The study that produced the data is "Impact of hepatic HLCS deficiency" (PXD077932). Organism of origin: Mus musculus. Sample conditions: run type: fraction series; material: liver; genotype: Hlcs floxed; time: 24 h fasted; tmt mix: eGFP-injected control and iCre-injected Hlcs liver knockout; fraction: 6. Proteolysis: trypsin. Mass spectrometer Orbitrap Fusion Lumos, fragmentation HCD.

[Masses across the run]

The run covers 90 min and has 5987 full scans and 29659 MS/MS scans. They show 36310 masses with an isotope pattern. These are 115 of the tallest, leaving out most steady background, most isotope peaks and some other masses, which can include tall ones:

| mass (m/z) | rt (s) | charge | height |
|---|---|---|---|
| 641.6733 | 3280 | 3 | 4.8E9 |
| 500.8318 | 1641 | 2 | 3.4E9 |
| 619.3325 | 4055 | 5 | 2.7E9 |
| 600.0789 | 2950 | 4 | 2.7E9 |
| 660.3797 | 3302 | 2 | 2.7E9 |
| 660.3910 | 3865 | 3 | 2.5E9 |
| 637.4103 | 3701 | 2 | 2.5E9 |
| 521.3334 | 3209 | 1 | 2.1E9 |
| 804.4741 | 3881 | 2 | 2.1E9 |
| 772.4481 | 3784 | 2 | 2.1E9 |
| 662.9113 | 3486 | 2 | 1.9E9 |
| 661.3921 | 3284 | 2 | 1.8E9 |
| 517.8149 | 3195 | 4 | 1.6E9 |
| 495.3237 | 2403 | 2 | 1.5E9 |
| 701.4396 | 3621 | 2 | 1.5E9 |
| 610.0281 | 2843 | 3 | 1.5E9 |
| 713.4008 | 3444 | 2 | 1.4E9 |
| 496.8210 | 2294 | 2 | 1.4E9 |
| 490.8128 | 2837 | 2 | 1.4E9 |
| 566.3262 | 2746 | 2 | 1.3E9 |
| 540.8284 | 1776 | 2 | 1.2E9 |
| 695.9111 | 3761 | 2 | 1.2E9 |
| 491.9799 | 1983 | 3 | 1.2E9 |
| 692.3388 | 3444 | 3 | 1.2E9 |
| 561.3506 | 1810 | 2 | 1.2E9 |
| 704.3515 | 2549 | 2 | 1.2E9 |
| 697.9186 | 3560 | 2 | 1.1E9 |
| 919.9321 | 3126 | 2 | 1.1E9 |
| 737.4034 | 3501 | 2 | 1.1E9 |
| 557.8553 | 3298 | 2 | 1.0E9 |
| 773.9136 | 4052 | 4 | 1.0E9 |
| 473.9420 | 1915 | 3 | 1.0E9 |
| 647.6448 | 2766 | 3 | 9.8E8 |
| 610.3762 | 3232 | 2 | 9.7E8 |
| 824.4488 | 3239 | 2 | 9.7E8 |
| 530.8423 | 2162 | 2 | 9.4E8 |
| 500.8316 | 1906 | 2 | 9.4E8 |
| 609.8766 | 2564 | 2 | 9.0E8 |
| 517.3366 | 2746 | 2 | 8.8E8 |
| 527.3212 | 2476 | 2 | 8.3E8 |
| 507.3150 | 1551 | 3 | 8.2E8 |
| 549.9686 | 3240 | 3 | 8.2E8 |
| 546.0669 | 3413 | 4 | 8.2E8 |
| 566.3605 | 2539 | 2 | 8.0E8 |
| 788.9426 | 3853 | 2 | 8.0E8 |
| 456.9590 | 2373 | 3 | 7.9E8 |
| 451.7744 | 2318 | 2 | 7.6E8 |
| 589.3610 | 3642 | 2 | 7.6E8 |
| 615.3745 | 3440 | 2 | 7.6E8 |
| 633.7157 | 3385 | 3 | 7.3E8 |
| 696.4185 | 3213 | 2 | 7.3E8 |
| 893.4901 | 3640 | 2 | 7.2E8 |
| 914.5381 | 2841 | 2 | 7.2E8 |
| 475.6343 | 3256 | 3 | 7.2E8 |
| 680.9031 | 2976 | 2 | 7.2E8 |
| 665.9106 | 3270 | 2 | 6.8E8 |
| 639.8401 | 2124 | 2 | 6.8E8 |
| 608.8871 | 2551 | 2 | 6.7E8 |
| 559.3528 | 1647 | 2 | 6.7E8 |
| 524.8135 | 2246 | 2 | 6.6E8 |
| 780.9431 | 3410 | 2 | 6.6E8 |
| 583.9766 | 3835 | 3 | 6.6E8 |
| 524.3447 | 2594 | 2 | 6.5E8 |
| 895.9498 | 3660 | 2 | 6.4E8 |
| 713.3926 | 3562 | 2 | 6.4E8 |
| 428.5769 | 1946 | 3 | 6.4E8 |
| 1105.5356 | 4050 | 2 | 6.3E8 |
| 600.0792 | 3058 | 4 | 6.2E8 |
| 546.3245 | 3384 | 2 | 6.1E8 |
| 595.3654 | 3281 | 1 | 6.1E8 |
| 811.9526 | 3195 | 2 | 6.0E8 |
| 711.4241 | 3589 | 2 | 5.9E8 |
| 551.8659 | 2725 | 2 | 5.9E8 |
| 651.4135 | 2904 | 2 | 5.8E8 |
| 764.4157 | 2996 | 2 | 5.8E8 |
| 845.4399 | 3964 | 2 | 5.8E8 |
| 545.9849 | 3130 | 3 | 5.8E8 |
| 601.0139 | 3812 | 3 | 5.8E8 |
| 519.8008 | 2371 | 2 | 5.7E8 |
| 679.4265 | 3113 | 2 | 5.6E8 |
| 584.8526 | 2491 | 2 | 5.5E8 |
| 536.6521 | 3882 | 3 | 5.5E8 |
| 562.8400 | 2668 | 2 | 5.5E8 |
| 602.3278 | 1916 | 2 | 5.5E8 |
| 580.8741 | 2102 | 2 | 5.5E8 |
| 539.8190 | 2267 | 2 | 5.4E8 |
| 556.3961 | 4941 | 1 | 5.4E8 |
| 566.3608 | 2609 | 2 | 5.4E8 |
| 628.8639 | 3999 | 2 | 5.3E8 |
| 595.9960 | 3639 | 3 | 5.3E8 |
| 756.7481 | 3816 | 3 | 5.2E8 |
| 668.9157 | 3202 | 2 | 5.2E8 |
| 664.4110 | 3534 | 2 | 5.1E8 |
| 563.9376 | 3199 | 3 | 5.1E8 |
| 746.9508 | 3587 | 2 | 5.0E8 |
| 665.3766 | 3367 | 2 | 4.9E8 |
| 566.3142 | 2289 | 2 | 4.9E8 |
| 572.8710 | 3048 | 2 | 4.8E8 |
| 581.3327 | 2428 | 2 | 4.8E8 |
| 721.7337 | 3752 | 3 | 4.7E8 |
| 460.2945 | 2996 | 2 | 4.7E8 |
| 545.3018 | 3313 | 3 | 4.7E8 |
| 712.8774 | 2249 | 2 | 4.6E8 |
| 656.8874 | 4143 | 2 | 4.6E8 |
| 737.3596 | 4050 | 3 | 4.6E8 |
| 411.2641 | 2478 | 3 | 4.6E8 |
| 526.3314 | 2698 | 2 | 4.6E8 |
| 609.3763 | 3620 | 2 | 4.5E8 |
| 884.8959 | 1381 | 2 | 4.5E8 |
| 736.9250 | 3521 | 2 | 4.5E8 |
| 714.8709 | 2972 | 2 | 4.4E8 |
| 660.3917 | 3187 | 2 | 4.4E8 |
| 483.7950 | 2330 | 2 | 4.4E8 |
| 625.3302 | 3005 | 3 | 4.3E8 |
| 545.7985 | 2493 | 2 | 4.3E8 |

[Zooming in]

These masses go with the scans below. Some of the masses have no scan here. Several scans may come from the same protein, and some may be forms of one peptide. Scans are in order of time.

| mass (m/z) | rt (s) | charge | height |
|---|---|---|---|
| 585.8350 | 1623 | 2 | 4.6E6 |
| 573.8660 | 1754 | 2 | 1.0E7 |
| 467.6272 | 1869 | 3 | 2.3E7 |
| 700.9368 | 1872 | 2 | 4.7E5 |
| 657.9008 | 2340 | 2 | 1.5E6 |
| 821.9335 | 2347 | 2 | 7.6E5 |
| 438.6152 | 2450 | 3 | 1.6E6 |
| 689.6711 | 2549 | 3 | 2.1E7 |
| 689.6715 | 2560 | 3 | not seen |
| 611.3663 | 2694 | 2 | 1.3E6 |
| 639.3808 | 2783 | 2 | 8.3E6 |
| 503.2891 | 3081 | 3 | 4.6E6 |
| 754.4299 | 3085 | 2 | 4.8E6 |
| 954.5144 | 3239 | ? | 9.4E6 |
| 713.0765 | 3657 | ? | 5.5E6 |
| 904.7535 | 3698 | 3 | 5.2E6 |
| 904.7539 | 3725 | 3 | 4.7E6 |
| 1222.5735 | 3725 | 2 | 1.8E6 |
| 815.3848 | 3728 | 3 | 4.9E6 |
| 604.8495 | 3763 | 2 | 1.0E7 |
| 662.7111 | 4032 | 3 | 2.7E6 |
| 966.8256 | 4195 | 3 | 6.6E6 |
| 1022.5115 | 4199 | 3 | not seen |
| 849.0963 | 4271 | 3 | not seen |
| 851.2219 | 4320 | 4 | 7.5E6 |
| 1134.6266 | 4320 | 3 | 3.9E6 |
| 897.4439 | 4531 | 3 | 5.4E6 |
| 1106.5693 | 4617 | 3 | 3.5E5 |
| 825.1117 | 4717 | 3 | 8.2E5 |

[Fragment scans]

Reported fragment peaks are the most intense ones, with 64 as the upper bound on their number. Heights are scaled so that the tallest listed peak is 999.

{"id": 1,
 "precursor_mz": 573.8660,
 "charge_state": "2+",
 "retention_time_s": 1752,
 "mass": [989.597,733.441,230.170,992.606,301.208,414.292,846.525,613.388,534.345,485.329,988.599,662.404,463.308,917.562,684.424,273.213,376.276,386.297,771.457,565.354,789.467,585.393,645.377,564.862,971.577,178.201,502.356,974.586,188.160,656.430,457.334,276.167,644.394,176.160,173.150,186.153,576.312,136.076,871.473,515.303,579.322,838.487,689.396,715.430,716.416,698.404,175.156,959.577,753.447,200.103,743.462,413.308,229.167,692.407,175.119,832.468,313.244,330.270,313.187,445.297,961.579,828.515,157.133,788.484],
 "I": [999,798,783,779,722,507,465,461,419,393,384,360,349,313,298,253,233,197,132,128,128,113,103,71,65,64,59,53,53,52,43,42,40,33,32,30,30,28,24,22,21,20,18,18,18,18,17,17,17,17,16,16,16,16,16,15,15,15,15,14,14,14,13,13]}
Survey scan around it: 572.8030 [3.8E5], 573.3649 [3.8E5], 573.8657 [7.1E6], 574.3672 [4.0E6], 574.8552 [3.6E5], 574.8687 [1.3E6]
Labelled peaks:
- y_1, 376.276
- y_2, 463.308
- y_3, 534.345
- y_4, 662.404
- y_5, 733.441
- y_6, 846.525
- b_1, 301.208
- b_2, 414.292
- b_3, 485.329
- b_4, 613.388
- b_5, 684.424
- b_6, 771.457
- y_2-H2O, 445.297
- y_4-H2O, 644.394
- y_4-NH3, 645.377
- y_5-H2O, 715.430
- y_5-NH3, 716.416
- y_6-H2O, 828.515
- b_6-H2O, 753.447
- a_1, 273.213
- a_2, 386.297
- a_3, 457.334
- a_4, 585.393
- a_5, 656.430
- a_6, 743.462
- precursor-H2O(2+), 564.862
- precursor-NH3(2+), 565.354
- int. AQ, 200.103
- int. IAQ, 313.187
- intact tag, 230.170
Matches:
1) [TMT6plex]-AIAQASK[TMT6plex], 99%
From: NADH dehydrogenase [ubiquinone] 1 alpha subcomplex subunit 9, mitochondrial (Ndufa9, Q9DC69)

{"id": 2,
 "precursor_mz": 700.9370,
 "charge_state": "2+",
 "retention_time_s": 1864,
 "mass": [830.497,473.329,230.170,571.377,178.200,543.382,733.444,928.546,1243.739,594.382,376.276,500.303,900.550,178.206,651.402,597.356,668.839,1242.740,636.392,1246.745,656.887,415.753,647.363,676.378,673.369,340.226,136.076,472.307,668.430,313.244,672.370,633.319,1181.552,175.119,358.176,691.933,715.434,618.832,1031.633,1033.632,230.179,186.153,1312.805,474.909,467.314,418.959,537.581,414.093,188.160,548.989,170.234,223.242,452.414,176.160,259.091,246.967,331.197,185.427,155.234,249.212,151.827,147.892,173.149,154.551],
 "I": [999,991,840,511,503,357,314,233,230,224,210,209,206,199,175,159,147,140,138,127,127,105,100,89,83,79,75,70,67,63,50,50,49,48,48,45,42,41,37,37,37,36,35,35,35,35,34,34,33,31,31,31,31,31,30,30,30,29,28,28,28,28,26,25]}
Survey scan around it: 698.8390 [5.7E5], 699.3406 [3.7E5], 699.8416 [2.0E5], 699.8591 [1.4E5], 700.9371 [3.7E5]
Labelled peaks:
- y_1, 376.276
- y_2, 473.329
- y_3, 636.392
- y_4, 733.444
- y_5, 830.497
- y_5(2+), 415.753
- y_6(2+), 594.382
- y_7(2+), 651.402
- b_3, 571.377
- b_4, 668.430
- b_6, 928.546
- y_4-H2O, 715.434
- a_3, 543.382
- a_6, 900.550
- precursor-H2O(2+), 691.933
- int. PPY, 358.176
- int. NK[TMT6plex], 472.307
- Imm-Y, 136.076
- intact tag, 230.170
Matches:
1) VNK[TMT6plex]PPYPK[TMT6plex], 99%
From: Plastin-3 (Pls3, Q99K51) (or a close relative)

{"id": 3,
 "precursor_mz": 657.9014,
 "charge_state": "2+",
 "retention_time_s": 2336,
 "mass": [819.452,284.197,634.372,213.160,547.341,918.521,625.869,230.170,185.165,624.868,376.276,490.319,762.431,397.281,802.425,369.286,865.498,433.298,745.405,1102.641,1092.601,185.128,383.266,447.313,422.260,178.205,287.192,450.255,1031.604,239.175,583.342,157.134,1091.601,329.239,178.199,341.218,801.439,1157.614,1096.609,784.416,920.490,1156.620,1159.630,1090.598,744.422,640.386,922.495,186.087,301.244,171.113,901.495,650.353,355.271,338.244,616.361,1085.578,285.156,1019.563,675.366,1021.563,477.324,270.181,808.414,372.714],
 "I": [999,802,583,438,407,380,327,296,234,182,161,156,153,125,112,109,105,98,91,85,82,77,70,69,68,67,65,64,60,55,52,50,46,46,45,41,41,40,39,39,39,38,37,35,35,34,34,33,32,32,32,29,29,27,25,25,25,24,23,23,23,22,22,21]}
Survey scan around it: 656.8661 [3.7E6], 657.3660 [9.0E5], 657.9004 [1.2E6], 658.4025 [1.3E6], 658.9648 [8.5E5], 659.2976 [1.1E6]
Labelled peaks:
- y_1, 376.276
- y_2, 433.298
- y_3, 490.319
- y_4, 547.341
- y_5, 634.372
- y_6, 762.431
- y_7, 819.452
- y_8, 918.521
- y_9, 1031.604
- y_10, 1102.641
- b_2, 213.160
- b_3, 284.197
- b_4, 397.281
- y_5-H2O, 616.361
- y_6-H2O, 744.422
- y_6-NH3, 745.405
- y_6-H2O(2+), 372.714
- y_7-H2O, 801.439
- y_7-NH3, 802.425
- y_8-NH3, 901.495
- b_11-NH3, 922.495
- a_2, 185.165
- a_4, 369.286
- int. AL-CO, 157.134
- int. VA, 171.113
- int. AL, 185.128
- int. GQ, 186.087
- int. LVG, 270.181
- int. VGQ, 285.156
- int. ALVG, 341.218
- int. VALV, 383.266
- intact tag, 230.170
Matches:
1) IVALVGQSGGGK[TMT6plex], 99%
From: Mitochondrial potassium channel ATP-binding subunit (Abcb8, Q9CXJ4)

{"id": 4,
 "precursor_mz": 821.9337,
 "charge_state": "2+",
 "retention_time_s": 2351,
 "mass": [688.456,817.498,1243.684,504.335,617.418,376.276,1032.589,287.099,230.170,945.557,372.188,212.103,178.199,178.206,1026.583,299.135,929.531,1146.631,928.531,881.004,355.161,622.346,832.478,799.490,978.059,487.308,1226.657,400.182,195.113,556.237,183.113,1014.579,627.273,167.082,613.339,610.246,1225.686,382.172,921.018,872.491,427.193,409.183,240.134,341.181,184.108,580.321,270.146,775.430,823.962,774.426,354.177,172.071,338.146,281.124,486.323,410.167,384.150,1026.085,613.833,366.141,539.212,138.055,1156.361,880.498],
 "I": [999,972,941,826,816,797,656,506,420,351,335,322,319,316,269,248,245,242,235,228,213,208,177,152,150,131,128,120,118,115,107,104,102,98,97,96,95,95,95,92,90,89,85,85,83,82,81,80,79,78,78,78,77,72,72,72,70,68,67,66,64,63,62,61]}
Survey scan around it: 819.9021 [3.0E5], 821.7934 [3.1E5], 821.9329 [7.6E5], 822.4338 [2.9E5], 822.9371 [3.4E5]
Labelled peaks:
- y_1, 376.276
- y_2, 504.335
- y_3, 617.418
- y_4, 688.456
- y_5, 817.498
- y_6, 945.557
- y_7, 1032.589
- y_8, 1146.631
- y_9, 1243.684
- y_9(2+), 622.346
- b_3, 172.071
- b_4, 287.099
- b_5, 400.182
- y_2-H2O, 486.323
- y_2-NH3, 487.308
- y_5-H2O, 799.490
- y_6-NH3, 928.531
- y_7-H2O, 1014.579
- y_9-NH3, 1226.657
- y_9-H2O(2+), 613.339
- y_9-NH3(2+), 613.833
- b_5-H2O, 382.172
- a_5, 372.188
- int. PN-CO, 184.108
- int. PN, 212.103
- int. PNS-H2O, 281.124
- int. PNS, 299.135
- int. PNSQ, 427.193
- int. PNSQE, 556.237
- int. PNSQEA, 627.273
- intact tag, 230.170
- y_6-NH3 13C, 929.531
Matches:
1) GGGDLPNSQEALQK[TMT6plex], 99%
From: Putative hydrolase DDAH2 (Ddah2, Q99LD8)

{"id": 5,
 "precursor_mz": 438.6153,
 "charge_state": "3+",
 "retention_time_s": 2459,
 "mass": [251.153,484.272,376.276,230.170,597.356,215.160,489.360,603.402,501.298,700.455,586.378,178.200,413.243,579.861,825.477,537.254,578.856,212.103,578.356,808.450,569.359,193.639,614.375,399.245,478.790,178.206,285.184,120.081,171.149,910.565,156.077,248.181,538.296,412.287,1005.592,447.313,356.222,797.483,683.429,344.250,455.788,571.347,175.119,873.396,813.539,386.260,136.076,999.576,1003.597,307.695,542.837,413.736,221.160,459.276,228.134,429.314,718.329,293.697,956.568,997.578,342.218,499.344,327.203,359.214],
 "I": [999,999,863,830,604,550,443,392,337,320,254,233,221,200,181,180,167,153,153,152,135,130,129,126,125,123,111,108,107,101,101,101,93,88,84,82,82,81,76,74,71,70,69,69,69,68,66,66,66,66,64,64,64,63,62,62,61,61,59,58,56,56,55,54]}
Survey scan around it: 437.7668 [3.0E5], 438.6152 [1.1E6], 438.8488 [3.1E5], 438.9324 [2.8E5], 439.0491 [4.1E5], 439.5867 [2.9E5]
Labelled peaks:
- y_1, 376.276
- y_2, 489.360
- y_3, 603.402
- y_4, 700.455
- y_5, 813.539
- b_1(2+), 193.639
- b_2, 501.298
- b_2(2+), 251.153
- b_3(2+), 307.695
- b_4(2+), 356.222
- b_5, 825.477
- b_5(2+), 413.243
- y_4-NH3, 683.429
- y_4-NH3(2+), 342.218
- b_2-NH3, 484.272
- b_3-NH3, 597.356
- b_5-NH3, 808.450
- a_5, 797.483
- int. PN, 212.103
- int. NL, 228.134
- intact tag, 230.170
Matches:
1) [TMT6plex]-RDIPNLK[TMT6plex], 99%
From: NAD kinase 2, mitochondrial (Nadk2, Q8C5H8)

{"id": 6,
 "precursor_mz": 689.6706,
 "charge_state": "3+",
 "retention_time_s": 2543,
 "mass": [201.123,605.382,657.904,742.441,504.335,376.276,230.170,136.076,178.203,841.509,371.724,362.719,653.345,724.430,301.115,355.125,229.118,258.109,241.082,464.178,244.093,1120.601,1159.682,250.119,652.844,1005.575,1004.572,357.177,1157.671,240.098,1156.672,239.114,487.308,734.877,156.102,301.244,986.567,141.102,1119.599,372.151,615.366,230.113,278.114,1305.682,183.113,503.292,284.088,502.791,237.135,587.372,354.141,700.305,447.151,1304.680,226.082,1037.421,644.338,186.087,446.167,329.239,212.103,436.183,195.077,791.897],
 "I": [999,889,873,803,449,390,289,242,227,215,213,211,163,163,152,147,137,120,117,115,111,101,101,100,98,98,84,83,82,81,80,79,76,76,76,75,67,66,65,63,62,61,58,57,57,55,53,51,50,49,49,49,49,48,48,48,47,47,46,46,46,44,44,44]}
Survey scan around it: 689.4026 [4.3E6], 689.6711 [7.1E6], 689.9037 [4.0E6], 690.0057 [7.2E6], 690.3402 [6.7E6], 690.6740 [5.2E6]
Labelled peaks:
- y_1, 376.276
- y_2, 504.335
- y_3, 605.382
- y_4, 742.441
- y_4(2+), 371.724
- y_5, 841.509
- y_6, 1004.572
- y_6(2+), 502.791
- y_7, 1119.599
- y_9, 1304.680
- y_9(2+), 652.844
- b_2, 229.118
- b_3, 357.177
- y_2-NH3, 487.308
- y_3-H2O, 587.372
- y_4-H2O, 724.430
- y_4-H2O(2+), 362.719
- y_6-H2O, 986.567
- a_2, 201.123
- int. GQ, 186.087
- int. TQ-H2O, 212.103
- int. EN-H2O, 226.082
- int. TQ, 230.113
- int. VH, 237.135
- int. HT, 239.114
- int. QE-H2O, 240.098
- int. EN, 244.093
- int. NY-CO, 250.119
- int. QE, 258.109
- int. NY, 278.114
- int. GQD, 301.115
- int. QEN-H2O, 354.141
- int. QEN, 372.151
- int. ENYG, 464.178
- Imm-Y, 136.076
- intact tag, 230.170
- y_6(2+) 13C, 503.292
- y_6 13C, 1005.575
- y_9 13C, 1305.682
Matches:
1) DIQENYGQDYVHTQK[TMT6plex], 99%
From: Estradiol 17-beta-dehydrogenase 2 (Hsd17b2, P51658)

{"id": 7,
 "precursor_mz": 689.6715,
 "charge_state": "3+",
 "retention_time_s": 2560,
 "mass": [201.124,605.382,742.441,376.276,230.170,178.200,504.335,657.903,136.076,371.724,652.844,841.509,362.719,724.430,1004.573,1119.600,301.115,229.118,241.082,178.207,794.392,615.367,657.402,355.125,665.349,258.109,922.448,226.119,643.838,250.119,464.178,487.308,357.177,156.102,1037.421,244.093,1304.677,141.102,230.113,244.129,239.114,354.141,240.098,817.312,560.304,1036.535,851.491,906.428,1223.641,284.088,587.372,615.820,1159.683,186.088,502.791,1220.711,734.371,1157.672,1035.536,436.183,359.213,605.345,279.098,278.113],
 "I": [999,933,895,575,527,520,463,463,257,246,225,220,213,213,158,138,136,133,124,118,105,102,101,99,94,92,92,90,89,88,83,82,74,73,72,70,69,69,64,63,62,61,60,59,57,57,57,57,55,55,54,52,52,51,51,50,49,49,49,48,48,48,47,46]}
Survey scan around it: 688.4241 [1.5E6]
The same precursor as scan 6 and at about the same time. The peaks in common include that scan's y_4, y_4(2+), y_5, y_6, y_6(2+), y_7, y_9 and y_9(2+).
Labelled peaks:
- y_1, 376.276
- y_2, 504.335
- y_3, 605.382
- y_4, 742.441
- y_4(2+), 371.724
- y_5, 841.509
- y_6, 1004.573
- y_6(2+), 502.791
- y_7, 1119.600
- y_7(2+), 560.304
- y_9, 1304.677
- y_9(2+), 652.844
- y_10(2+), 734.371
- b_2, 229.118
- b_3, 357.177
- y_2-NH3, 487.308
- y_3-H2O, 587.372
- y_4-H2O, 724.430
- y_4-H2O(2+), 362.719
- y_8-NH3(2+), 615.820
- y_9-H2O(2+), 643.838
- a_2, 201.124
- int. GQ, 186.088
- int. TQ, 230.113
- int. HT, 239.114
- int. QE-H2O, 240.098
- int. EN, 244.093
- int. NY-CO, 250.119
- int. QE, 258.109
- int. NY, 278.113
- int. DY, 279.098
- int. GQD, 301.115
- int. ENYG, 464.178
- Imm-Y, 136.076
- intact tag, 230.170
Matches:
1) DIQENYGQDYVHTQK[TMT6plex], 99%
From: Estradiol 17-beta-dehydrogenase 2 (Hsd17b2, P51658)

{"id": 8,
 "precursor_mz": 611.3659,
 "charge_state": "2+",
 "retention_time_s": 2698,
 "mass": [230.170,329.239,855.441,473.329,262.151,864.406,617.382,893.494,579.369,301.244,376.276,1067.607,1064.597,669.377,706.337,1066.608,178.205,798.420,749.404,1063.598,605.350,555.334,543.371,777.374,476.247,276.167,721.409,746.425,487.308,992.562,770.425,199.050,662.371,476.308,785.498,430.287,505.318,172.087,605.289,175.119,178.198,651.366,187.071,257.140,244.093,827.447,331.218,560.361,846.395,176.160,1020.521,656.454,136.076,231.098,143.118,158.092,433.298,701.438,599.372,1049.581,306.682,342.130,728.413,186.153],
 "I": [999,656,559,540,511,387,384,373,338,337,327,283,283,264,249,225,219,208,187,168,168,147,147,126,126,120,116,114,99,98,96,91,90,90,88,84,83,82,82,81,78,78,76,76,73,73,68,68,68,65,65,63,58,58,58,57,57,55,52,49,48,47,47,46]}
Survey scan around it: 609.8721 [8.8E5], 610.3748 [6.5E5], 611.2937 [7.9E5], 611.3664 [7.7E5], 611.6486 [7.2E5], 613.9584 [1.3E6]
Labelled peaks:
- y_1, 376.276
- y_2, 473.329
- y_3, 560.361
- y_4, 617.382
- y_5, 746.425
- y_6, 893.494
- b_1, 329.239
- b_2, 476.308
- b_3, 605.350
- b_4, 662.371
- b_5, 749.404
- y_4-H2O, 599.372
- y_5-H2O, 728.413
- a_1, 301.244
- a_5, 721.409
- intact tag, 230.170
Matches:
1) [TMT6plex]-VFEGSPK[TMT6plex], 99%
From: Neutral cholesterol ester hydrolase 1 (Nceh1, Q8BLF1)

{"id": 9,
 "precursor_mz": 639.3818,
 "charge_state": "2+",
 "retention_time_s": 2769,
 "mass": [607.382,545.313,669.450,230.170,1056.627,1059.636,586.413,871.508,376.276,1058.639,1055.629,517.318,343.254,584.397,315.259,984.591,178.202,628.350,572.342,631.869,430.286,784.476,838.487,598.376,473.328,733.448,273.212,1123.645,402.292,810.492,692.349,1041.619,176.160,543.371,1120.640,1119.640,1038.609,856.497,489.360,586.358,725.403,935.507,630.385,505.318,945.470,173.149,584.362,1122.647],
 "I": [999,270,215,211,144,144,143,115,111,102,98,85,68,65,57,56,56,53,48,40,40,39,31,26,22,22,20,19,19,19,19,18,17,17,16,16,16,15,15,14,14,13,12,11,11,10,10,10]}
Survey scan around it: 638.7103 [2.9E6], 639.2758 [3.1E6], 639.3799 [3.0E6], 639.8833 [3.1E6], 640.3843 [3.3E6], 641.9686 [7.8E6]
Labelled peaks:
- y_1, 376.276
- y_2, 489.360
- y_3, 586.413
- y_4, 733.448
- y_6, 935.507
- b_1, 343.254
- b_2, 430.286
- b_3, 545.313
- b_4, 692.349
- y_4-CH4SO, 669.450
- y_5-CH4SO, 784.476
- y_6-CH4SO, 871.508
- b_4-CH4SO, 628.350
- b_5-CH4SO, 725.403
- b_6-CH4SO, 838.487
- a_1, 315.259
- a_2, 402.292
- a_3, 517.318
- precursor-CH4SO(2+), 607.382
- intact tag, 230.170
Matches:
1) [TMT6plex]-LSDM[Oxidation]PLK[TMT6plex], 99%
From: UDP-glucose:glycoprotein glucosyltransferase 1 (Uggt1, Q6P5E4)

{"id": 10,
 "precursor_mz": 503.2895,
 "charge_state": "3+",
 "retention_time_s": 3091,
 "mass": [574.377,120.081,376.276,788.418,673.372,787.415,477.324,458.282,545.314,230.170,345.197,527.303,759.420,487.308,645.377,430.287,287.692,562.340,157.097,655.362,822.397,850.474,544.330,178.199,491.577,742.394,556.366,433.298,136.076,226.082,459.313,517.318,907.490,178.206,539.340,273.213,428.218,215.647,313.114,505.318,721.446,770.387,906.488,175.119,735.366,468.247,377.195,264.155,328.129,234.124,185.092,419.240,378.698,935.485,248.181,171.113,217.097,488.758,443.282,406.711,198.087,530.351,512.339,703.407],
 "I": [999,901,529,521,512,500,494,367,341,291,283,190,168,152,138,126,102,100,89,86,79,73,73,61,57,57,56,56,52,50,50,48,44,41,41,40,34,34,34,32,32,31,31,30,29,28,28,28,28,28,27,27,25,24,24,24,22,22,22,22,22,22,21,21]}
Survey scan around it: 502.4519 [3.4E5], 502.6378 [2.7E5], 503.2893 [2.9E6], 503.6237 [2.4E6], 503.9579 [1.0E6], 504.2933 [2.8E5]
Labelled peaks:
- y_1, 376.276
- y_2, 477.324
- y_3, 574.377
- y_3(2+), 287.692
- y_4, 721.446
- b_1, 345.197
- b_2, 458.282
- b_3, 545.314
- b_4, 673.372
- b_5, 787.415
- y_2-H2O, 459.313
- y_3-H2O, 556.366
- b_3-H2O, 527.303
- b_4-H2O, 655.362
- b_5-NH3, 770.387
- a_2, 430.287
- a_3, 517.318
- a_4, 645.377
- a_5, 759.420
- Imm-F, 120.081
- intact tag, 230.170
Matches:
1) [TMT6plex]-DISQNFPTK[TMT6plex], 99%
From: UDP-glucose:glycoprotein glucosyltransferase 1 (Uggt1, Q6P5E4)

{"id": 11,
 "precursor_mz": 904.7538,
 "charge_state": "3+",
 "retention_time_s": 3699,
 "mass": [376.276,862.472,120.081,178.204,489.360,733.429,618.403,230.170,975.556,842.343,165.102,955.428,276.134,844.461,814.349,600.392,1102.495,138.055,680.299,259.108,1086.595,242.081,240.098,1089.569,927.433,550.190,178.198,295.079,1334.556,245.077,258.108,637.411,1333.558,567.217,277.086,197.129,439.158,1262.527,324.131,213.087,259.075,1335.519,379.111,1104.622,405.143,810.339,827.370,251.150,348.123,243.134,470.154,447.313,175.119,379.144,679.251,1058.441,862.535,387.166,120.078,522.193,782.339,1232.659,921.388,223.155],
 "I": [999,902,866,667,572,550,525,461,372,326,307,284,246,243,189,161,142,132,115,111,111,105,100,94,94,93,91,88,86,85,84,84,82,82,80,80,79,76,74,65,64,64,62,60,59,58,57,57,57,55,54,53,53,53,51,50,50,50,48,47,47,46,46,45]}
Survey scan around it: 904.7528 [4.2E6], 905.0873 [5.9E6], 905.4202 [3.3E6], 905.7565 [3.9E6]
Labelled peaks:
- y_1, 376.276
- y_2, 489.360
- y_3, 618.403
- y_4, 733.429
- y_5, 862.472
- y_6, 975.556
- y_8, 1232.659
- b_2, 276.134
- b_7, 842.343
- b_8, 955.428
- b_9, 1102.495
- b_10, 1262.527
- b_11, 1333.558
- y_3-H2O, 600.392
- y_5-H2O, 844.461
- y_7-NH3, 1086.595
- b_2-NH3, 259.108
- b_3-NH3, 387.166
- a_7, 814.349
- a_8, 927.433
- int. HI-CO, 223.155
- int. EQ-H2O, 240.098
- int. IE, 243.134
- int. ED, 245.077
- int. HI, 251.150
- int. EQ, 258.108
- int. M[Oxidation]E-H2O, 259.075
- int. M[Oxidation]E, 277.086
- int. DAH, 324.131
- int. AM[Oxidation]E, 348.123
- int. C[Carbamidomethyl]AM[Oxidation], 379.111
- int. FC[Carbamidomethyl]A, 379.144
- int. M[Oxidation]EQ, 405.143
- int. DDAH, 439.158
- Imm-F, 120.081
- intact tag, 230.170
- b_11 13C, 1334.556
Matches:
1) FQQDDAHIFC[Carbamidomethyl]AM[Oxidation]EQIEDEIK[TMT6plex], 99%
From: Threonine--tRNA ligase 1, cytoplasmic (Tars1, Q9D0R2)

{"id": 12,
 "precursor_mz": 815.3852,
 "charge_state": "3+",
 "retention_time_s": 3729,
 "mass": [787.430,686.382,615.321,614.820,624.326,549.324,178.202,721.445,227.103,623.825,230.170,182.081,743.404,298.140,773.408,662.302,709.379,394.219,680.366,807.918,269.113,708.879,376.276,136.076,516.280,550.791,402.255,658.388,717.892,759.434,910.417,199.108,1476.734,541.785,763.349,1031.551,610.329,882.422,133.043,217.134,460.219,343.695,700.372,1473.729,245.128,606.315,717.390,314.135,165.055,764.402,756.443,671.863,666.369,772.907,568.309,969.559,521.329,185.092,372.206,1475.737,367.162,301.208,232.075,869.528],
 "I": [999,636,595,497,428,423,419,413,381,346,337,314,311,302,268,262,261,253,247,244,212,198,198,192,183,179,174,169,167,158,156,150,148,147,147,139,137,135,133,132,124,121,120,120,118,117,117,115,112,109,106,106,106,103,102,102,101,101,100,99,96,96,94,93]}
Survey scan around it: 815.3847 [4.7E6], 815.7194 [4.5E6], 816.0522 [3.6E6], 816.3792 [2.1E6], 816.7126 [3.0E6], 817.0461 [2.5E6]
Labelled peaks:
- y_1, 182.081
- y_2, 269.113
- b_1, 301.208
- b_2, 402.255
- b_3, 549.324
- b_4, 686.382
- b_4(2+), 343.695
- b_5, 787.430
- b_5(2+), 394.219
- b_7, 1031.551
- b_7(2+), 516.280
- b_9(2+), 623.825
- b_10(2+), 680.366
- b_11(2+), 708.879
- b_12(2+), 772.907
- b_8-H2O(2+), 550.791
- b_9-H2O(2+), 614.820
- a_3, 521.329
- a_4, 658.388
- a_5, 759.434
- int. SP, 185.092
- int. TP, 199.108
- int. PF-CO, 217.134
- int. PE, 227.103
- int. AC[Carbamidomethyl], 232.075
- int. PF, 245.128
- int. PEA, 298.140
- int. SPE, 314.135
- int. PFSQ, 460.219
- Imm-C(cam), 133.043
- Imm-Y, 136.076
- intact tag, 230.170
- b_9-H2O(2+) 13C, 615.321
- b_9(2+) 13C, 624.326
- b_11(2+) 13C, 709.379
Matches:
1) [TMT6plex]-ATFHTPFSQLGQSPEAC[Carbamidomethyl]SSY, 99%
From: Enoyl-CoA delta isomerase 2 (Eci2, Q9WUR2)

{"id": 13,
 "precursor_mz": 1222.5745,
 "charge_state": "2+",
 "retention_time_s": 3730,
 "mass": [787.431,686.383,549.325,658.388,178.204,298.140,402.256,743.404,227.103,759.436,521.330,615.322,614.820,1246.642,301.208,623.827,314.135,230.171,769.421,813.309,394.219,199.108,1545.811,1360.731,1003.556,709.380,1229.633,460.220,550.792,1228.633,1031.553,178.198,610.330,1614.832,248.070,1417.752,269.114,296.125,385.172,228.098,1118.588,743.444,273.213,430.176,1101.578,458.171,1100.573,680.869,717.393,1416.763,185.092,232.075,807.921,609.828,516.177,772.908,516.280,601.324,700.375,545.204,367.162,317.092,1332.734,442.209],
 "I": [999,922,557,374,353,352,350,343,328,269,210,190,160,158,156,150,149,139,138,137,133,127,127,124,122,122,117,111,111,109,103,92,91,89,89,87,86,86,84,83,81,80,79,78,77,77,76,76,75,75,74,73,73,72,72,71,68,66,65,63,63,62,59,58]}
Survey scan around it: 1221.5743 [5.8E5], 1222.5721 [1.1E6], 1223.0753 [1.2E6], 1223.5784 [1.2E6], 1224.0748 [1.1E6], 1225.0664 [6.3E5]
The same neutral mass as scan 12, in a different charge state and at about the same time. The peaks in common include scan 12's b_1, b_2, b_3, b_4, b_5, b_7, b_12(2+) and y_2.
Labelled peaks:
- y_2, 269.114
- y_4, 516.177
- y_7, 813.309
- b_1, 301.208
- b_2, 402.256
- b_3, 549.325
- b_4, 686.383
- b_5, 787.431
- b_7, 1031.553
- b_8, 1118.588
- b_9, 1246.642
- b_12(2+), 772.908
- b_5-H2O, 769.421
- b_8-H2O, 1100.573
- b_9-H2O, 1228.633
- a_1, 273.213
- a_3, 521.330
- a_4, 658.388
- a_5, 759.436
- a_7, 1003.556
- int. SP, 185.092
- int. TP, 199.108
- int. PE, 227.103
- int. AC[Carbamidomethyl], 232.075
- int. C[Carbamidomethyl]S, 248.070
- int. SPE-H2O, 296.125
- int. PEA, 298.140
- int. SPE, 314.135
- int. SPEA, 385.172
- int. PEAC[Carbamidomethyl], 458.171
- int. PFSQ, 460.220
- int. PEAC[Carbamidomethyl]S, 545.204
- intact tag, 230.171
- b_8-H2O 13C, 1101.578
- b_9-H2O 13C, 1229.633
Matches:
1) [TMT6plex]-ATFHTPFSQLGQSPEAC[Carbamidomethyl]SSY, 99%
From: Enoyl-CoA delta isomerase 2 (Eci2, Q9WUR2)

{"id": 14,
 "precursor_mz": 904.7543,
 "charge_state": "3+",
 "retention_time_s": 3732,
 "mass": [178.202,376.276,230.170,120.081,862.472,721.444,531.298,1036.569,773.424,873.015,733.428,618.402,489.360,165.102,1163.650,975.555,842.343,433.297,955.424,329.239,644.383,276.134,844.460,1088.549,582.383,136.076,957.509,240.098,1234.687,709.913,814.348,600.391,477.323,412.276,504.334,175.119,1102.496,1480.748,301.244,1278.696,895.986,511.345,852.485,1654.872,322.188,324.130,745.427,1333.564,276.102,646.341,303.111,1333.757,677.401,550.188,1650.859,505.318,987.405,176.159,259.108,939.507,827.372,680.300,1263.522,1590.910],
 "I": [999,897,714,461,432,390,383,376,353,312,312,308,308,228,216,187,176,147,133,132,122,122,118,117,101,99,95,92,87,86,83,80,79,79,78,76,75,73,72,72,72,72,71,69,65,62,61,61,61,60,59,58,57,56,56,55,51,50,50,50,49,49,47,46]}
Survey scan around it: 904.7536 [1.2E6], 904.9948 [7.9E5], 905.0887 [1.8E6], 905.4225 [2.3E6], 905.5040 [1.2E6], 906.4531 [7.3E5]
Same precursor as scan 11. Shared peaks include that scan's b_9, b_11, y_1, y_2, y_3, y_4, y_5 and y_6.
Labelled peaks:
- y_1, 376.276
- y_2, 489.360
- y_3, 618.402
- y_4, 733.428
- y_5, 862.472
- y_6, 975.555
- b_2, 276.134
- b_7, 842.343
- b_8, 955.424
- b_9, 1102.496
- b_11, 1333.564
- y_3-H2O, 600.391
- y_5-H2O, 844.460
- b_2-NH3, 259.108
- a_7, 814.348
- int. AHI, 322.188
- int. DAH, 324.130
- Imm-F, 120.081
- intact tag, 230.170
Matches:
1) FQQDDAHIFC[Carbamidomethyl]AM[Oxidation]EQIEDEIK[TMT6plex], 99%
From: Threonine--tRNA ligase 1, cytoplasmic (Tars1, Q9D0R2)

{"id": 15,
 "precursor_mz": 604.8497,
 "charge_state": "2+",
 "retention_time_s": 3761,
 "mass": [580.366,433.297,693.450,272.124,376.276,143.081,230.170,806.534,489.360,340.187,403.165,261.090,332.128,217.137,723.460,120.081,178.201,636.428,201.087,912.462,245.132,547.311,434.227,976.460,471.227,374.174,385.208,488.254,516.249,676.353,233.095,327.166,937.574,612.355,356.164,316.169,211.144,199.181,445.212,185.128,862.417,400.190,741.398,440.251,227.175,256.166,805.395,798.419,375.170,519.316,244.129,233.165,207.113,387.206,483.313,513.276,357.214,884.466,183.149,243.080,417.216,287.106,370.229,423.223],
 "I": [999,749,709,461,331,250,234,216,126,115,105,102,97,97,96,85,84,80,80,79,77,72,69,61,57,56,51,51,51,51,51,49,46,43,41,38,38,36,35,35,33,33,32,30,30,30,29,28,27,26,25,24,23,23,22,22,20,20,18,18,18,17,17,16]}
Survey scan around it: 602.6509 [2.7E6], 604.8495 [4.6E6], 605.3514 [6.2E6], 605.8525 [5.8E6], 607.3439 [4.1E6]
Labelled peaks:
- y_1, 376.276
- y_2, 433.297
- y_3, 580.366
- y_4, 693.450
- y_5, 806.534
- y_6, 937.574
- b_2, 143.081
- b_3, 272.124
- b_4, 403.165
- b_5, 516.249
- a_3, 244.129
- a_4, 375.170
- a_5, 488.254
- int. LL-CO, 199.181
- int. AE, 201.087
- int. ML-CO, 217.137
- int. LL, 227.175
- int. EM-CO, 233.095
- int. EM-H2O, 243.080
- int. ML, 245.132
- int. EM, 261.090
- int. AEM, 332.128
- int. EML-H2O, 356.164
- int. EML, 374.174
- int. AEML, 445.212
- Imm-F, 120.081
- intact tag, 230.170
Matches:
1) AAEMLLFGK[TMT6plex], 99%
From: Enoyl-CoA delta isomerase 2 (Eci2, Q9WUR2) (or a close relative)

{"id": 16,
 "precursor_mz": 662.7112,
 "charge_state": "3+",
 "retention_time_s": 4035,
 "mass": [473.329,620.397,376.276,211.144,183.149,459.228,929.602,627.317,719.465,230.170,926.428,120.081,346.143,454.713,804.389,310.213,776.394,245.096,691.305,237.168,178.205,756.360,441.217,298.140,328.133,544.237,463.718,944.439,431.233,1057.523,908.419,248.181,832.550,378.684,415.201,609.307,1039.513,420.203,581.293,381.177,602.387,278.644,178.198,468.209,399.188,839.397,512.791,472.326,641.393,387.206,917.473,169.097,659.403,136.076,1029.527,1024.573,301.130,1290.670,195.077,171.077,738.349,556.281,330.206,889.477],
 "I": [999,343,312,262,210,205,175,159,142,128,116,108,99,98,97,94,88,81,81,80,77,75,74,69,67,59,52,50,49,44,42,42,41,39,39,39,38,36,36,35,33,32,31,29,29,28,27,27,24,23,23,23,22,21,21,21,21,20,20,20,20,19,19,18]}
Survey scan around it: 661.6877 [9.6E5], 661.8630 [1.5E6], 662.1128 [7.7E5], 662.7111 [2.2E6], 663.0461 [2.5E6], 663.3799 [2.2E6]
Labelled peaks: -
Matches: no reliable match

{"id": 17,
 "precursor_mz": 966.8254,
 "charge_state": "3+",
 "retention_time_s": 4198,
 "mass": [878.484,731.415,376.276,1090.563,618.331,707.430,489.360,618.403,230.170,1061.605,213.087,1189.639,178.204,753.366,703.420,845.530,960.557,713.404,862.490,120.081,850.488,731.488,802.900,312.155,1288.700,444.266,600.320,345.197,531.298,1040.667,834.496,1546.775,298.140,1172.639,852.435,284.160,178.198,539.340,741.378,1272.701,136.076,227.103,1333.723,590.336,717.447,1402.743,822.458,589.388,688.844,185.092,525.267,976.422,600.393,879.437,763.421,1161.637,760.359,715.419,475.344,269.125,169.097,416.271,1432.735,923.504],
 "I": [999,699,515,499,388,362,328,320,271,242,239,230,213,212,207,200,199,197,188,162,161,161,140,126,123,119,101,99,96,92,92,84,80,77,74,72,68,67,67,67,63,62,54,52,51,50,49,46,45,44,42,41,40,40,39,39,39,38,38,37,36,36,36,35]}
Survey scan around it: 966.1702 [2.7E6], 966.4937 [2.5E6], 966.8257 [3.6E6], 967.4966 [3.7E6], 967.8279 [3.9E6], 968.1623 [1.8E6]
Labelled peaks:
- y_1, 376.276
- y_2, 489.360
- y_3, 618.403
- y_4, 731.488
- y_5, 845.530
- y_6, 960.557
- y_7, 1061.605
- b_1, 345.197
- b_2, 444.266
- b_3, 531.298
- b_4, 618.331
- b_5, 731.415
- b_6, 878.484
- b_8, 1090.563
- b_9, 1189.639
- b_10, 1288.700
- b_11, 1402.743
- y_3-H2O, 600.393
- y_8-NH3, 1172.639
- y_9-CH4SO, 1272.701
- y_10-CH4SO, 1432.735
- y_11-CH4SO, 1546.775
- b_4-H2O, 600.320
- b_5-H2O, 713.404
- a_2, 416.271
- a_4, 590.336
- a_5, 703.420
- a_6, 850.488
- a_9, 1161.637
- int. PD-CO, 185.092
- int. PD, 213.087
- int. PDV, 312.155
- int. PDVVN, 525.267
- Imm-F, 120.081
- intact tag, 230.170
Matches:
1) [TMT6plex]-DVSSLFPDVVNC[Carbamidomethyl]M[Oxidation]QTDNLELK[TMT6plex], 99%
From: AP-2 complex subunit beta (Ap2b1, Q9DBG3)

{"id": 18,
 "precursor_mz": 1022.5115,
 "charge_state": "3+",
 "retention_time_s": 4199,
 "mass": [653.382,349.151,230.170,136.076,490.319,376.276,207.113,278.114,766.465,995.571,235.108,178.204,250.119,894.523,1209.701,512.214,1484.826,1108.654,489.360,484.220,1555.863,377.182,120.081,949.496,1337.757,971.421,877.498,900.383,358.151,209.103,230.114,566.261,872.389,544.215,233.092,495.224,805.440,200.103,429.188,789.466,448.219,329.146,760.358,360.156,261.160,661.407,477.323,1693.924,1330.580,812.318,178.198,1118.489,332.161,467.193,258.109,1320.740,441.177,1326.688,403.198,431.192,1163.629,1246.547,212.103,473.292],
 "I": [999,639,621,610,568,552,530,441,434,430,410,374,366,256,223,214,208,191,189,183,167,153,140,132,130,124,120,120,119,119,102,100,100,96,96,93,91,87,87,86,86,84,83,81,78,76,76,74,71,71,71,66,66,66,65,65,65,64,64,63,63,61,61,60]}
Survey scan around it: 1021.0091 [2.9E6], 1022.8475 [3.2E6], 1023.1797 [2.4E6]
Labelled peaks:
- y_1, 376.276
- y_2, 490.319
- y_3, 653.382
- y_4, 766.465
- y_5, 894.523
- y_6, 995.571
- y_7, 1108.654
- y_8, 1209.701
- y_9, 1337.757
- y_10, 1484.826
- y_11, 1555.863
- b_2, 235.108
- b_3, 349.151
- b_4, 512.214
- y_2-NH3, 473.292
- y_5-NH3, 877.498
- y_9-NH3, 1320.740
- a_2, 207.113
- a_4, 484.220
- int. AQ, 200.103
- int. HA, 209.103
- int. QT-H2O, 212.103
- int. QT, 230.114
- int. YN-CO, 250.119
- int. QE, 258.109
- int. YN, 278.114
- int. AQE, 329.146
- int. GYH, 358.151
- int. NYV, 377.182
- int. GYHA, 429.188
- int. YNY, 441.177
- int. NYVA, 448.219
- Imm-F, 120.081
- Imm-Y, 136.076
- intact tag, 230.170
Matches:
1) AYNYVAQEVDGYHAFQTLTQIYNK[TMT6plex], 99%
From: UDP-glucose:glycoprotein glucosyltransferase 1 (Uggt1, Q6P5E4)

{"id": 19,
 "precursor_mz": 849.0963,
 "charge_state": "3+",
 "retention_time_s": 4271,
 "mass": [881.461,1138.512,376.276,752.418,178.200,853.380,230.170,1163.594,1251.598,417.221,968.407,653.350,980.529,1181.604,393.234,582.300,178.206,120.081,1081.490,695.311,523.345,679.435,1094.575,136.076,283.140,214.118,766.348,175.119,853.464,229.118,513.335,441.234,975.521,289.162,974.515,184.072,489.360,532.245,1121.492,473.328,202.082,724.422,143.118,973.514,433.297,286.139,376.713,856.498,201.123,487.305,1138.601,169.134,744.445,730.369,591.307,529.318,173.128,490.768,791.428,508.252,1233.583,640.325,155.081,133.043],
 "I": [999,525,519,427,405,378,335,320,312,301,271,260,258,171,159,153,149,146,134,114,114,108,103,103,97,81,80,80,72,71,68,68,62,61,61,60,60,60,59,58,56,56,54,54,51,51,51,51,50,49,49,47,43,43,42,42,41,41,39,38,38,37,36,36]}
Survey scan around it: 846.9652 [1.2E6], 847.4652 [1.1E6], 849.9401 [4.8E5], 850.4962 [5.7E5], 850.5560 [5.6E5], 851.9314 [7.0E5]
Labelled peaks:
- y_1, 175.119
- y_2, 289.162
- y_3, 417.221
- y_4, 532.245
- y_5, 695.311
- y_6, 766.348
- y_7, 853.380
- y_8, 968.407
- y_9, 1081.490
- y_10, 1138.512
- y_11, 1251.598
- b_1, 393.234
- b_3, 653.350
- b_4, 752.418
- b_5, 881.461
- b_6, 980.529
- b_7, 1094.575
- b_8, 1181.604
- y_10-NH3, 1121.492
- y_11-H2O, 1233.583
- b_8-H2O, 1163.594
- a_4, 724.422
- a_5, 853.464
- int. SI-CO, 173.128
- int. NS-H2O, 184.072
- int. SI, 201.123
- int. NS, 202.082
- int. VN, 214.118
- int. VE, 229.118
- int. GID, 286.139
- Imm-Y, 136.076
- intact tag, 230.170
Matches:
1) [TMT6plex]-YPYVEVNSILGIDSAYDQNR, 99%
From: UDP-glucose:glycoprotein glucosyltransferase 1 (Uggt1, Q6P5E4)

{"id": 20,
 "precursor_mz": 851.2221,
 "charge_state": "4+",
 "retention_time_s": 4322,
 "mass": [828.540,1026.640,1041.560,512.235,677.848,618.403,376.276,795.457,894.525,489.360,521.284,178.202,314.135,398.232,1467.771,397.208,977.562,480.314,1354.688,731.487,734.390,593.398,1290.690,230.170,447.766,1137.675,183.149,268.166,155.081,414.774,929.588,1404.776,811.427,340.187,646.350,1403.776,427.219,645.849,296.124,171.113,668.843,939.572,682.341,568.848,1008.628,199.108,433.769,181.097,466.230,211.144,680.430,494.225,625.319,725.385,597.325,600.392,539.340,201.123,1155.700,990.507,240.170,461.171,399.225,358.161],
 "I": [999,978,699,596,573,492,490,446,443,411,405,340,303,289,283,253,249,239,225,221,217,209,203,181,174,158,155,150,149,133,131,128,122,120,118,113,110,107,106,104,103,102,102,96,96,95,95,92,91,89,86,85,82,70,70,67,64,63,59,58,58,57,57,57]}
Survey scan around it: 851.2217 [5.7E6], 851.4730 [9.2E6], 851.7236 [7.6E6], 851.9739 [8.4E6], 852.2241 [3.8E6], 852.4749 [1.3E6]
Labelled peaks:
- y_1, 376.276
- y_2, 489.360
- y_3, 618.403
- y_4, 731.487
- y_5, 828.540
- y_5(2+), 414.774
- y_6, 929.588
- y_7, 1026.640
- b_2, 480.314
- b_3, 593.398
- b_4, 680.430
- b_5, 795.457
- b_5(2+), 398.232
- b_6, 894.525
- b_6(2+), 447.766
- b_7, 1041.560
- b_7(2+), 521.284
- b_10, 1354.688
- b_10(2+), 677.848
- b_11, 1467.771
- b_11(2+), 734.390
- b_13(2+), 811.427
- y_3-H2O, 600.392
- y_7-H2O, 1008.628
- y_8-NH3, 1137.675
- y_8-H2O(2+), 568.848
- b_7-CH4SO, 977.562
- b_10-CH4SO, 1290.690
- b_10-H2O(2+), 668.843
- b_11-CH4SO, 1403.776
- b_11-H2O(2+), 725.385
- int. PG, 155.081
- int. GL, 171.113
- int. PT-H2O, 181.097
- int. LP-CO, 183.149
- int. PT, 199.108
- int. IS, 201.123
- int. LP, 211.144
- int. LPG, 268.166
- int. PTD-H2O, 296.124
- int. PTD, 314.135
- int. PLE, 340.187
- int. LED, 358.161
- int. PGLE, 397.208
- int. PTDL, 427.219
- int. M[Oxidation]PTD, 461.171
- int. PGLED, 512.235
- int. PGLEDL, 625.319
- intact tag, 230.170
- b_11-CH4SO 13C, 1404.776
Matches:
1) [TMT6plex]-IHISDVM[Oxidation]PTDLPGLEDLGVQPTPLELK[TMT6plex], 99%
From: NADH dehydrogenase [ubiquinone] 1 alpha subcomplex subunit 9, mitochondrial (Ndufa9, Q9DC69)

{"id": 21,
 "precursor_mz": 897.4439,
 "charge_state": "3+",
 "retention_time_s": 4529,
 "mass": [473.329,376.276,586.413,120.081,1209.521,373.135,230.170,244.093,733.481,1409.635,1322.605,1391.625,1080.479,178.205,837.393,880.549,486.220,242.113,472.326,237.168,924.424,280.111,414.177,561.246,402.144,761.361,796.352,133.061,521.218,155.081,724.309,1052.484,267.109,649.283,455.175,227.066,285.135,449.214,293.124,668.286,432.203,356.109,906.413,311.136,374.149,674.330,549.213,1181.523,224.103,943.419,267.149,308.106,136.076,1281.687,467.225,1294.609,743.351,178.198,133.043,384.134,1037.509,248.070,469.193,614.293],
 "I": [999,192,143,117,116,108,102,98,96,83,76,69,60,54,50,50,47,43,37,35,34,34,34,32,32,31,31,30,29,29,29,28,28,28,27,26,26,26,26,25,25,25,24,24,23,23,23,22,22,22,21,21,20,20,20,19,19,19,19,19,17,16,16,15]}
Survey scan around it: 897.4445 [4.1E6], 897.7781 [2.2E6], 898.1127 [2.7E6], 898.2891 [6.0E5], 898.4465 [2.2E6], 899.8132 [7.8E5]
Labelled peaks:
- y_1, 376.276
- y_2, 473.329
- y_2(2+), 237.168
- y_3, 586.413
- y_4, 733.481
- y_5, 880.549
- y_9, 1281.687
- b_2, 244.093
- b_3, 373.135
- b_4, 486.220
- b_5, 649.283
- b_6, 796.352
- b_7, 943.419
- b_8, 1080.479
- b_9, 1209.521
- b_10, 1322.605
- b_11, 1409.635
- b_2-NH3, 227.066
- b_3-NH3, 356.109
- b_4-NH3, 469.193
- b_11-H2O, 1391.625
- a_8, 1052.484
- a_9, 1181.523
- a_10, 1294.609
- int. PG, 155.081
- int. SPG-H2O, 224.103
- int. SPG, 242.113
- int. SC[Carbamidomethyl], 248.070
- int. HE, 267.109
- int. C[Carbamidomethyl]F-CO, 280.111
- int. FH, 285.135
- int. C[Carbamidomethyl]F, 308.106
- int. PGSC[Carbamidomethyl], 402.144
- int. FHE, 414.177
- int. FFH, 432.203
- int. C[Carbamidomethyl]FF, 455.175
- int. HELS, 467.225
- int. PGSC[Carbamidomethyl]F, 549.213
- int. FFHE, 561.246
- Imm-F, 120.081
- Imm-C(cam), 133.043
- Imm-Y, 136.076
- intact tag, 230.170
Matches:
1) DQELYFFHELSPGSC[Carbamidomethyl]FFLPK[TMT6plex], 99%
From: Threonine--tRNA ligase 1, cytoplasmic (Tars1, Q9D0R2)

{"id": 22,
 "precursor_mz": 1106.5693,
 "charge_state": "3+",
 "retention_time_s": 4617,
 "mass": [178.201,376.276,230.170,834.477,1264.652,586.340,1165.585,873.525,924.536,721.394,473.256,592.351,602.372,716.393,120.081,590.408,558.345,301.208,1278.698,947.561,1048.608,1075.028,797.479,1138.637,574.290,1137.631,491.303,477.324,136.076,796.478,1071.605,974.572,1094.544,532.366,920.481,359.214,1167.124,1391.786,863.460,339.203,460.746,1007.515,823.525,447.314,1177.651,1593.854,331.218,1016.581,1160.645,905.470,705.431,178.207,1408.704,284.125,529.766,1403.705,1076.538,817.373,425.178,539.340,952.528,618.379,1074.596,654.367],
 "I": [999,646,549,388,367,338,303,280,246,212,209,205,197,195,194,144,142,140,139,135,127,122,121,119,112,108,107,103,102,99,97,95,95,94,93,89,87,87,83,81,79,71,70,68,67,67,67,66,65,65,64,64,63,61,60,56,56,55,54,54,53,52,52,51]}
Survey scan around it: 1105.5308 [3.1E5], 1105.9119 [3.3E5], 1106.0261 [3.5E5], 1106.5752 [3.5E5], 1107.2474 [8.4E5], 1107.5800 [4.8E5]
Labelled peaks:
- y_1, 376.276
- y_2, 491.303
- y_3, 592.351
- y_4, 721.394
- y_5, 834.477
- y_6, 947.561
- y_7, 1048.608
- y_8, 1177.651
- y_9, 1278.698
- y_10, 1391.786
- y_12, 1593.854
- b_1, 301.208
- b_6, 716.393
- b_7, 863.460
- b_8, 920.481
- b_9, 1007.515
- b_10, 1094.544
- b_11, 1165.585
- b_12, 1264.652
- b_14, 1408.704
- b_10-H2O, 1076.538
- Imm-F, 120.081
- intact tag, 230.170
Matches:
1) [TMT6plex]-APGFGGFGSSAVSGGSTAAMITETIIETDK[TMT6plex], 99%
From: Coatomer subunit delta (Arcn1, Q5XJY5)

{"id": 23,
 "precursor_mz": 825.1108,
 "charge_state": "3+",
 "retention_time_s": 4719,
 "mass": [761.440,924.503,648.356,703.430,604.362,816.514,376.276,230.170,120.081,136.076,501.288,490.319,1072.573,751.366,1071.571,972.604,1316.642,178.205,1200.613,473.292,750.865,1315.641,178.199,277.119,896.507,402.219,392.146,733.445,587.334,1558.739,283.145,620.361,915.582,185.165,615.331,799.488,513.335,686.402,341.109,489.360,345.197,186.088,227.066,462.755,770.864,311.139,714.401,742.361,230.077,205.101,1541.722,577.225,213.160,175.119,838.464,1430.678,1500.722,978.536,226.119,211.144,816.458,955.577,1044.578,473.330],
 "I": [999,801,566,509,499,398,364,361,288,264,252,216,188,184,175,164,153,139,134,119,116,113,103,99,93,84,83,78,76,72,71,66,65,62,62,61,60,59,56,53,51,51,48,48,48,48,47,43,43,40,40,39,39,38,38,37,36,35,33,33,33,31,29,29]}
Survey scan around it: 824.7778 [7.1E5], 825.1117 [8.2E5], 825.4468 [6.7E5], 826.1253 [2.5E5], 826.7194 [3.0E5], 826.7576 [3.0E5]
Labelled peaks: -
Matches: unassigned
Several fragments fit a peptide of similar m/z: [TMT6plex]-DGVFLYFEDNAGVIVNNK[TMT6plex]/3 at m/z 824.78, with y_1 376.276, b_2 402.219, y_2 490.319, b_3 501.288, y_3 604.362, b_4 648.356, y_4 703.430, b_5 761.440, y_5 816.514, y_6 915.582, b_6 924.503, y_7 972.604, b_7 1071.571, b_8 1200.613, b_9 1315.641, b_11 1500.722

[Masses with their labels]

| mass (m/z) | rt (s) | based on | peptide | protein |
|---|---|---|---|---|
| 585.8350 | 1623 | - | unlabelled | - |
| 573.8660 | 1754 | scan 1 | [TMT6plex]-AIAQASK[TMT6plex] | Ndufa9 |
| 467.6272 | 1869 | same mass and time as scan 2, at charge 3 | VNK[TMT6plex]PPYPK[TMT6plex] | Pls3 (or a close relative) |
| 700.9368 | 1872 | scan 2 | VNK[TMT6plex]PPYPK[TMT6plex] | Pls3 (or a close relative) |
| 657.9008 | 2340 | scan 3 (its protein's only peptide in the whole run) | IVALVGQSGGGK[TMT6plex] | Abcb8 (rests on one peptide) |
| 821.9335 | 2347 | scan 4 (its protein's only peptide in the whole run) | GGGDLPNSQEALQK[TMT6plex] | Ddah2 (rests on one peptide) |
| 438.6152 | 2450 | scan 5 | [TMT6plex]-RDIPNLK[TMT6plex] | Nadk2 |
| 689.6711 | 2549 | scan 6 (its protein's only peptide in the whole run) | DIQENYGQDYVHTQK[TMT6plex] | Hsd17b2 (rests on one peptide) |
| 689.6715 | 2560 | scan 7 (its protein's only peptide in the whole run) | DIQENYGQDYVHTQK[TMT6plex] | Hsd17b2 (rests on one peptide) |
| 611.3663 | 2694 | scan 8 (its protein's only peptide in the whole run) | [TMT6plex]-VFEGSPK[TMT6plex] | Nceh1 (rests on one peptide) |
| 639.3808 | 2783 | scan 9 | [TMT6plex]-LSDM[Oxidation]PLK[TMT6plex] | Uggt1 |
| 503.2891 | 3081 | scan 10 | [TMT6plex]-DISQNFPTK[TMT6plex] | Uggt1 |
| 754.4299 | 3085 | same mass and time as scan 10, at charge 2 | [TMT6plex]-DISQNFPTK[TMT6plex] | Uggt1 |
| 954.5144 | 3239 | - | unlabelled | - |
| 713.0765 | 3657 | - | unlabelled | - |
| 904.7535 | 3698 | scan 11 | FQQDDAHIFC[Carbamidomethyl]AM[Oxidation]EQIEDEIK[TMT6plex] | Tars1 |
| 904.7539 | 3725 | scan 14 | FQQDDAHIFC[Carbamidomethyl]AM[Oxidation]EQIEDEIK[TMT6plex] | Tars1 |
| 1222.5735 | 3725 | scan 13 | [TMT6plex]-ATFHTPFSQLGQSPEAC[Carbamidomethyl]SSY | Eci2 |
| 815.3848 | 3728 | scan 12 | [TMT6plex]-ATFHTPFSQLGQSPEAC[Carbamidomethyl]SSY | Eci2 |
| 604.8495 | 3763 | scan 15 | AAEMLLFGK[TMT6plex] | Eci2 (or a close relative) |
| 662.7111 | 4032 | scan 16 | unlabelled | - |
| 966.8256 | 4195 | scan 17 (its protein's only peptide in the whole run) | [TMT6plex]-DVSSLFPDVVNC[Carbamidomethyl]M[Oxidation]QTDNLELK[TMT6plex] | Ap2b1 (rests on one peptide) |
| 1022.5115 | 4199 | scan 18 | AYNYVAQEVDGYHAFQTLTQIYNK[TMT6plex] | Uggt1 |
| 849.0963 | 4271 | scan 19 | [TMT6plex]-YPYVEVNSILGIDSAYDQNR | Uggt1 |
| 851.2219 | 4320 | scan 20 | [TMT6plex]-IHISDVM[Oxidation]PTDLPGLEDLGVQPTPLELK[TMT6plex] | Ndufa9 |
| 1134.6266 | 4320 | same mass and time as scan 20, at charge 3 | [TMT6plex]-IHISDVM[Oxidation]PTDLPGLEDLGVQPTPLELK[TMT6plex] | Ndufa9 |
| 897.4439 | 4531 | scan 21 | DQELYFFHELSPGSC[Carbamidomethyl]FFLPK[TMT6plex] | Tars1 |
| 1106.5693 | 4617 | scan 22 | [TMT6plex]-APGFGGFGSSAVSGGSTAAMITETIIETDK[TMT6plex] | Arcn1 |
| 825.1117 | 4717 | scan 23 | unlabelled | - |

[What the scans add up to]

- Scans 1 and 20: 2 peptides of NADH dehydrogenase [ubiquinone] 1 alpha subcomplex subunit 9, mitochondrial (Ndufa9, Q9DC69). These scans cover residues 151-157 and 322-348 of its 377 residues.
- Scans 9, 10, 18 and 19: 4 peptides of UDP-glucose:glycoprotein glucosyltransferase 1 (Uggt1, Q6P5E4). These scans cover residues 348-356, 554-577, 597-616 and 1028-1034 of its 1551 residues.
- Scans 11, 14 and 21: 2 peptides of Threonine--tRNA ligase 1, cytoplasmic (Tars1, Q9D0R2). These scans cover residues 328-347 and 457-476 of its 722 residues.
- Scans 12, 13 and 15: 2 peptides of Enoyl-CoA delta isomerase 2 (Eci2, Q9WUR2). These scans cover residues 263-282 and 293-301 of its 391 residues. 1 of the peptides could also come from a close relative.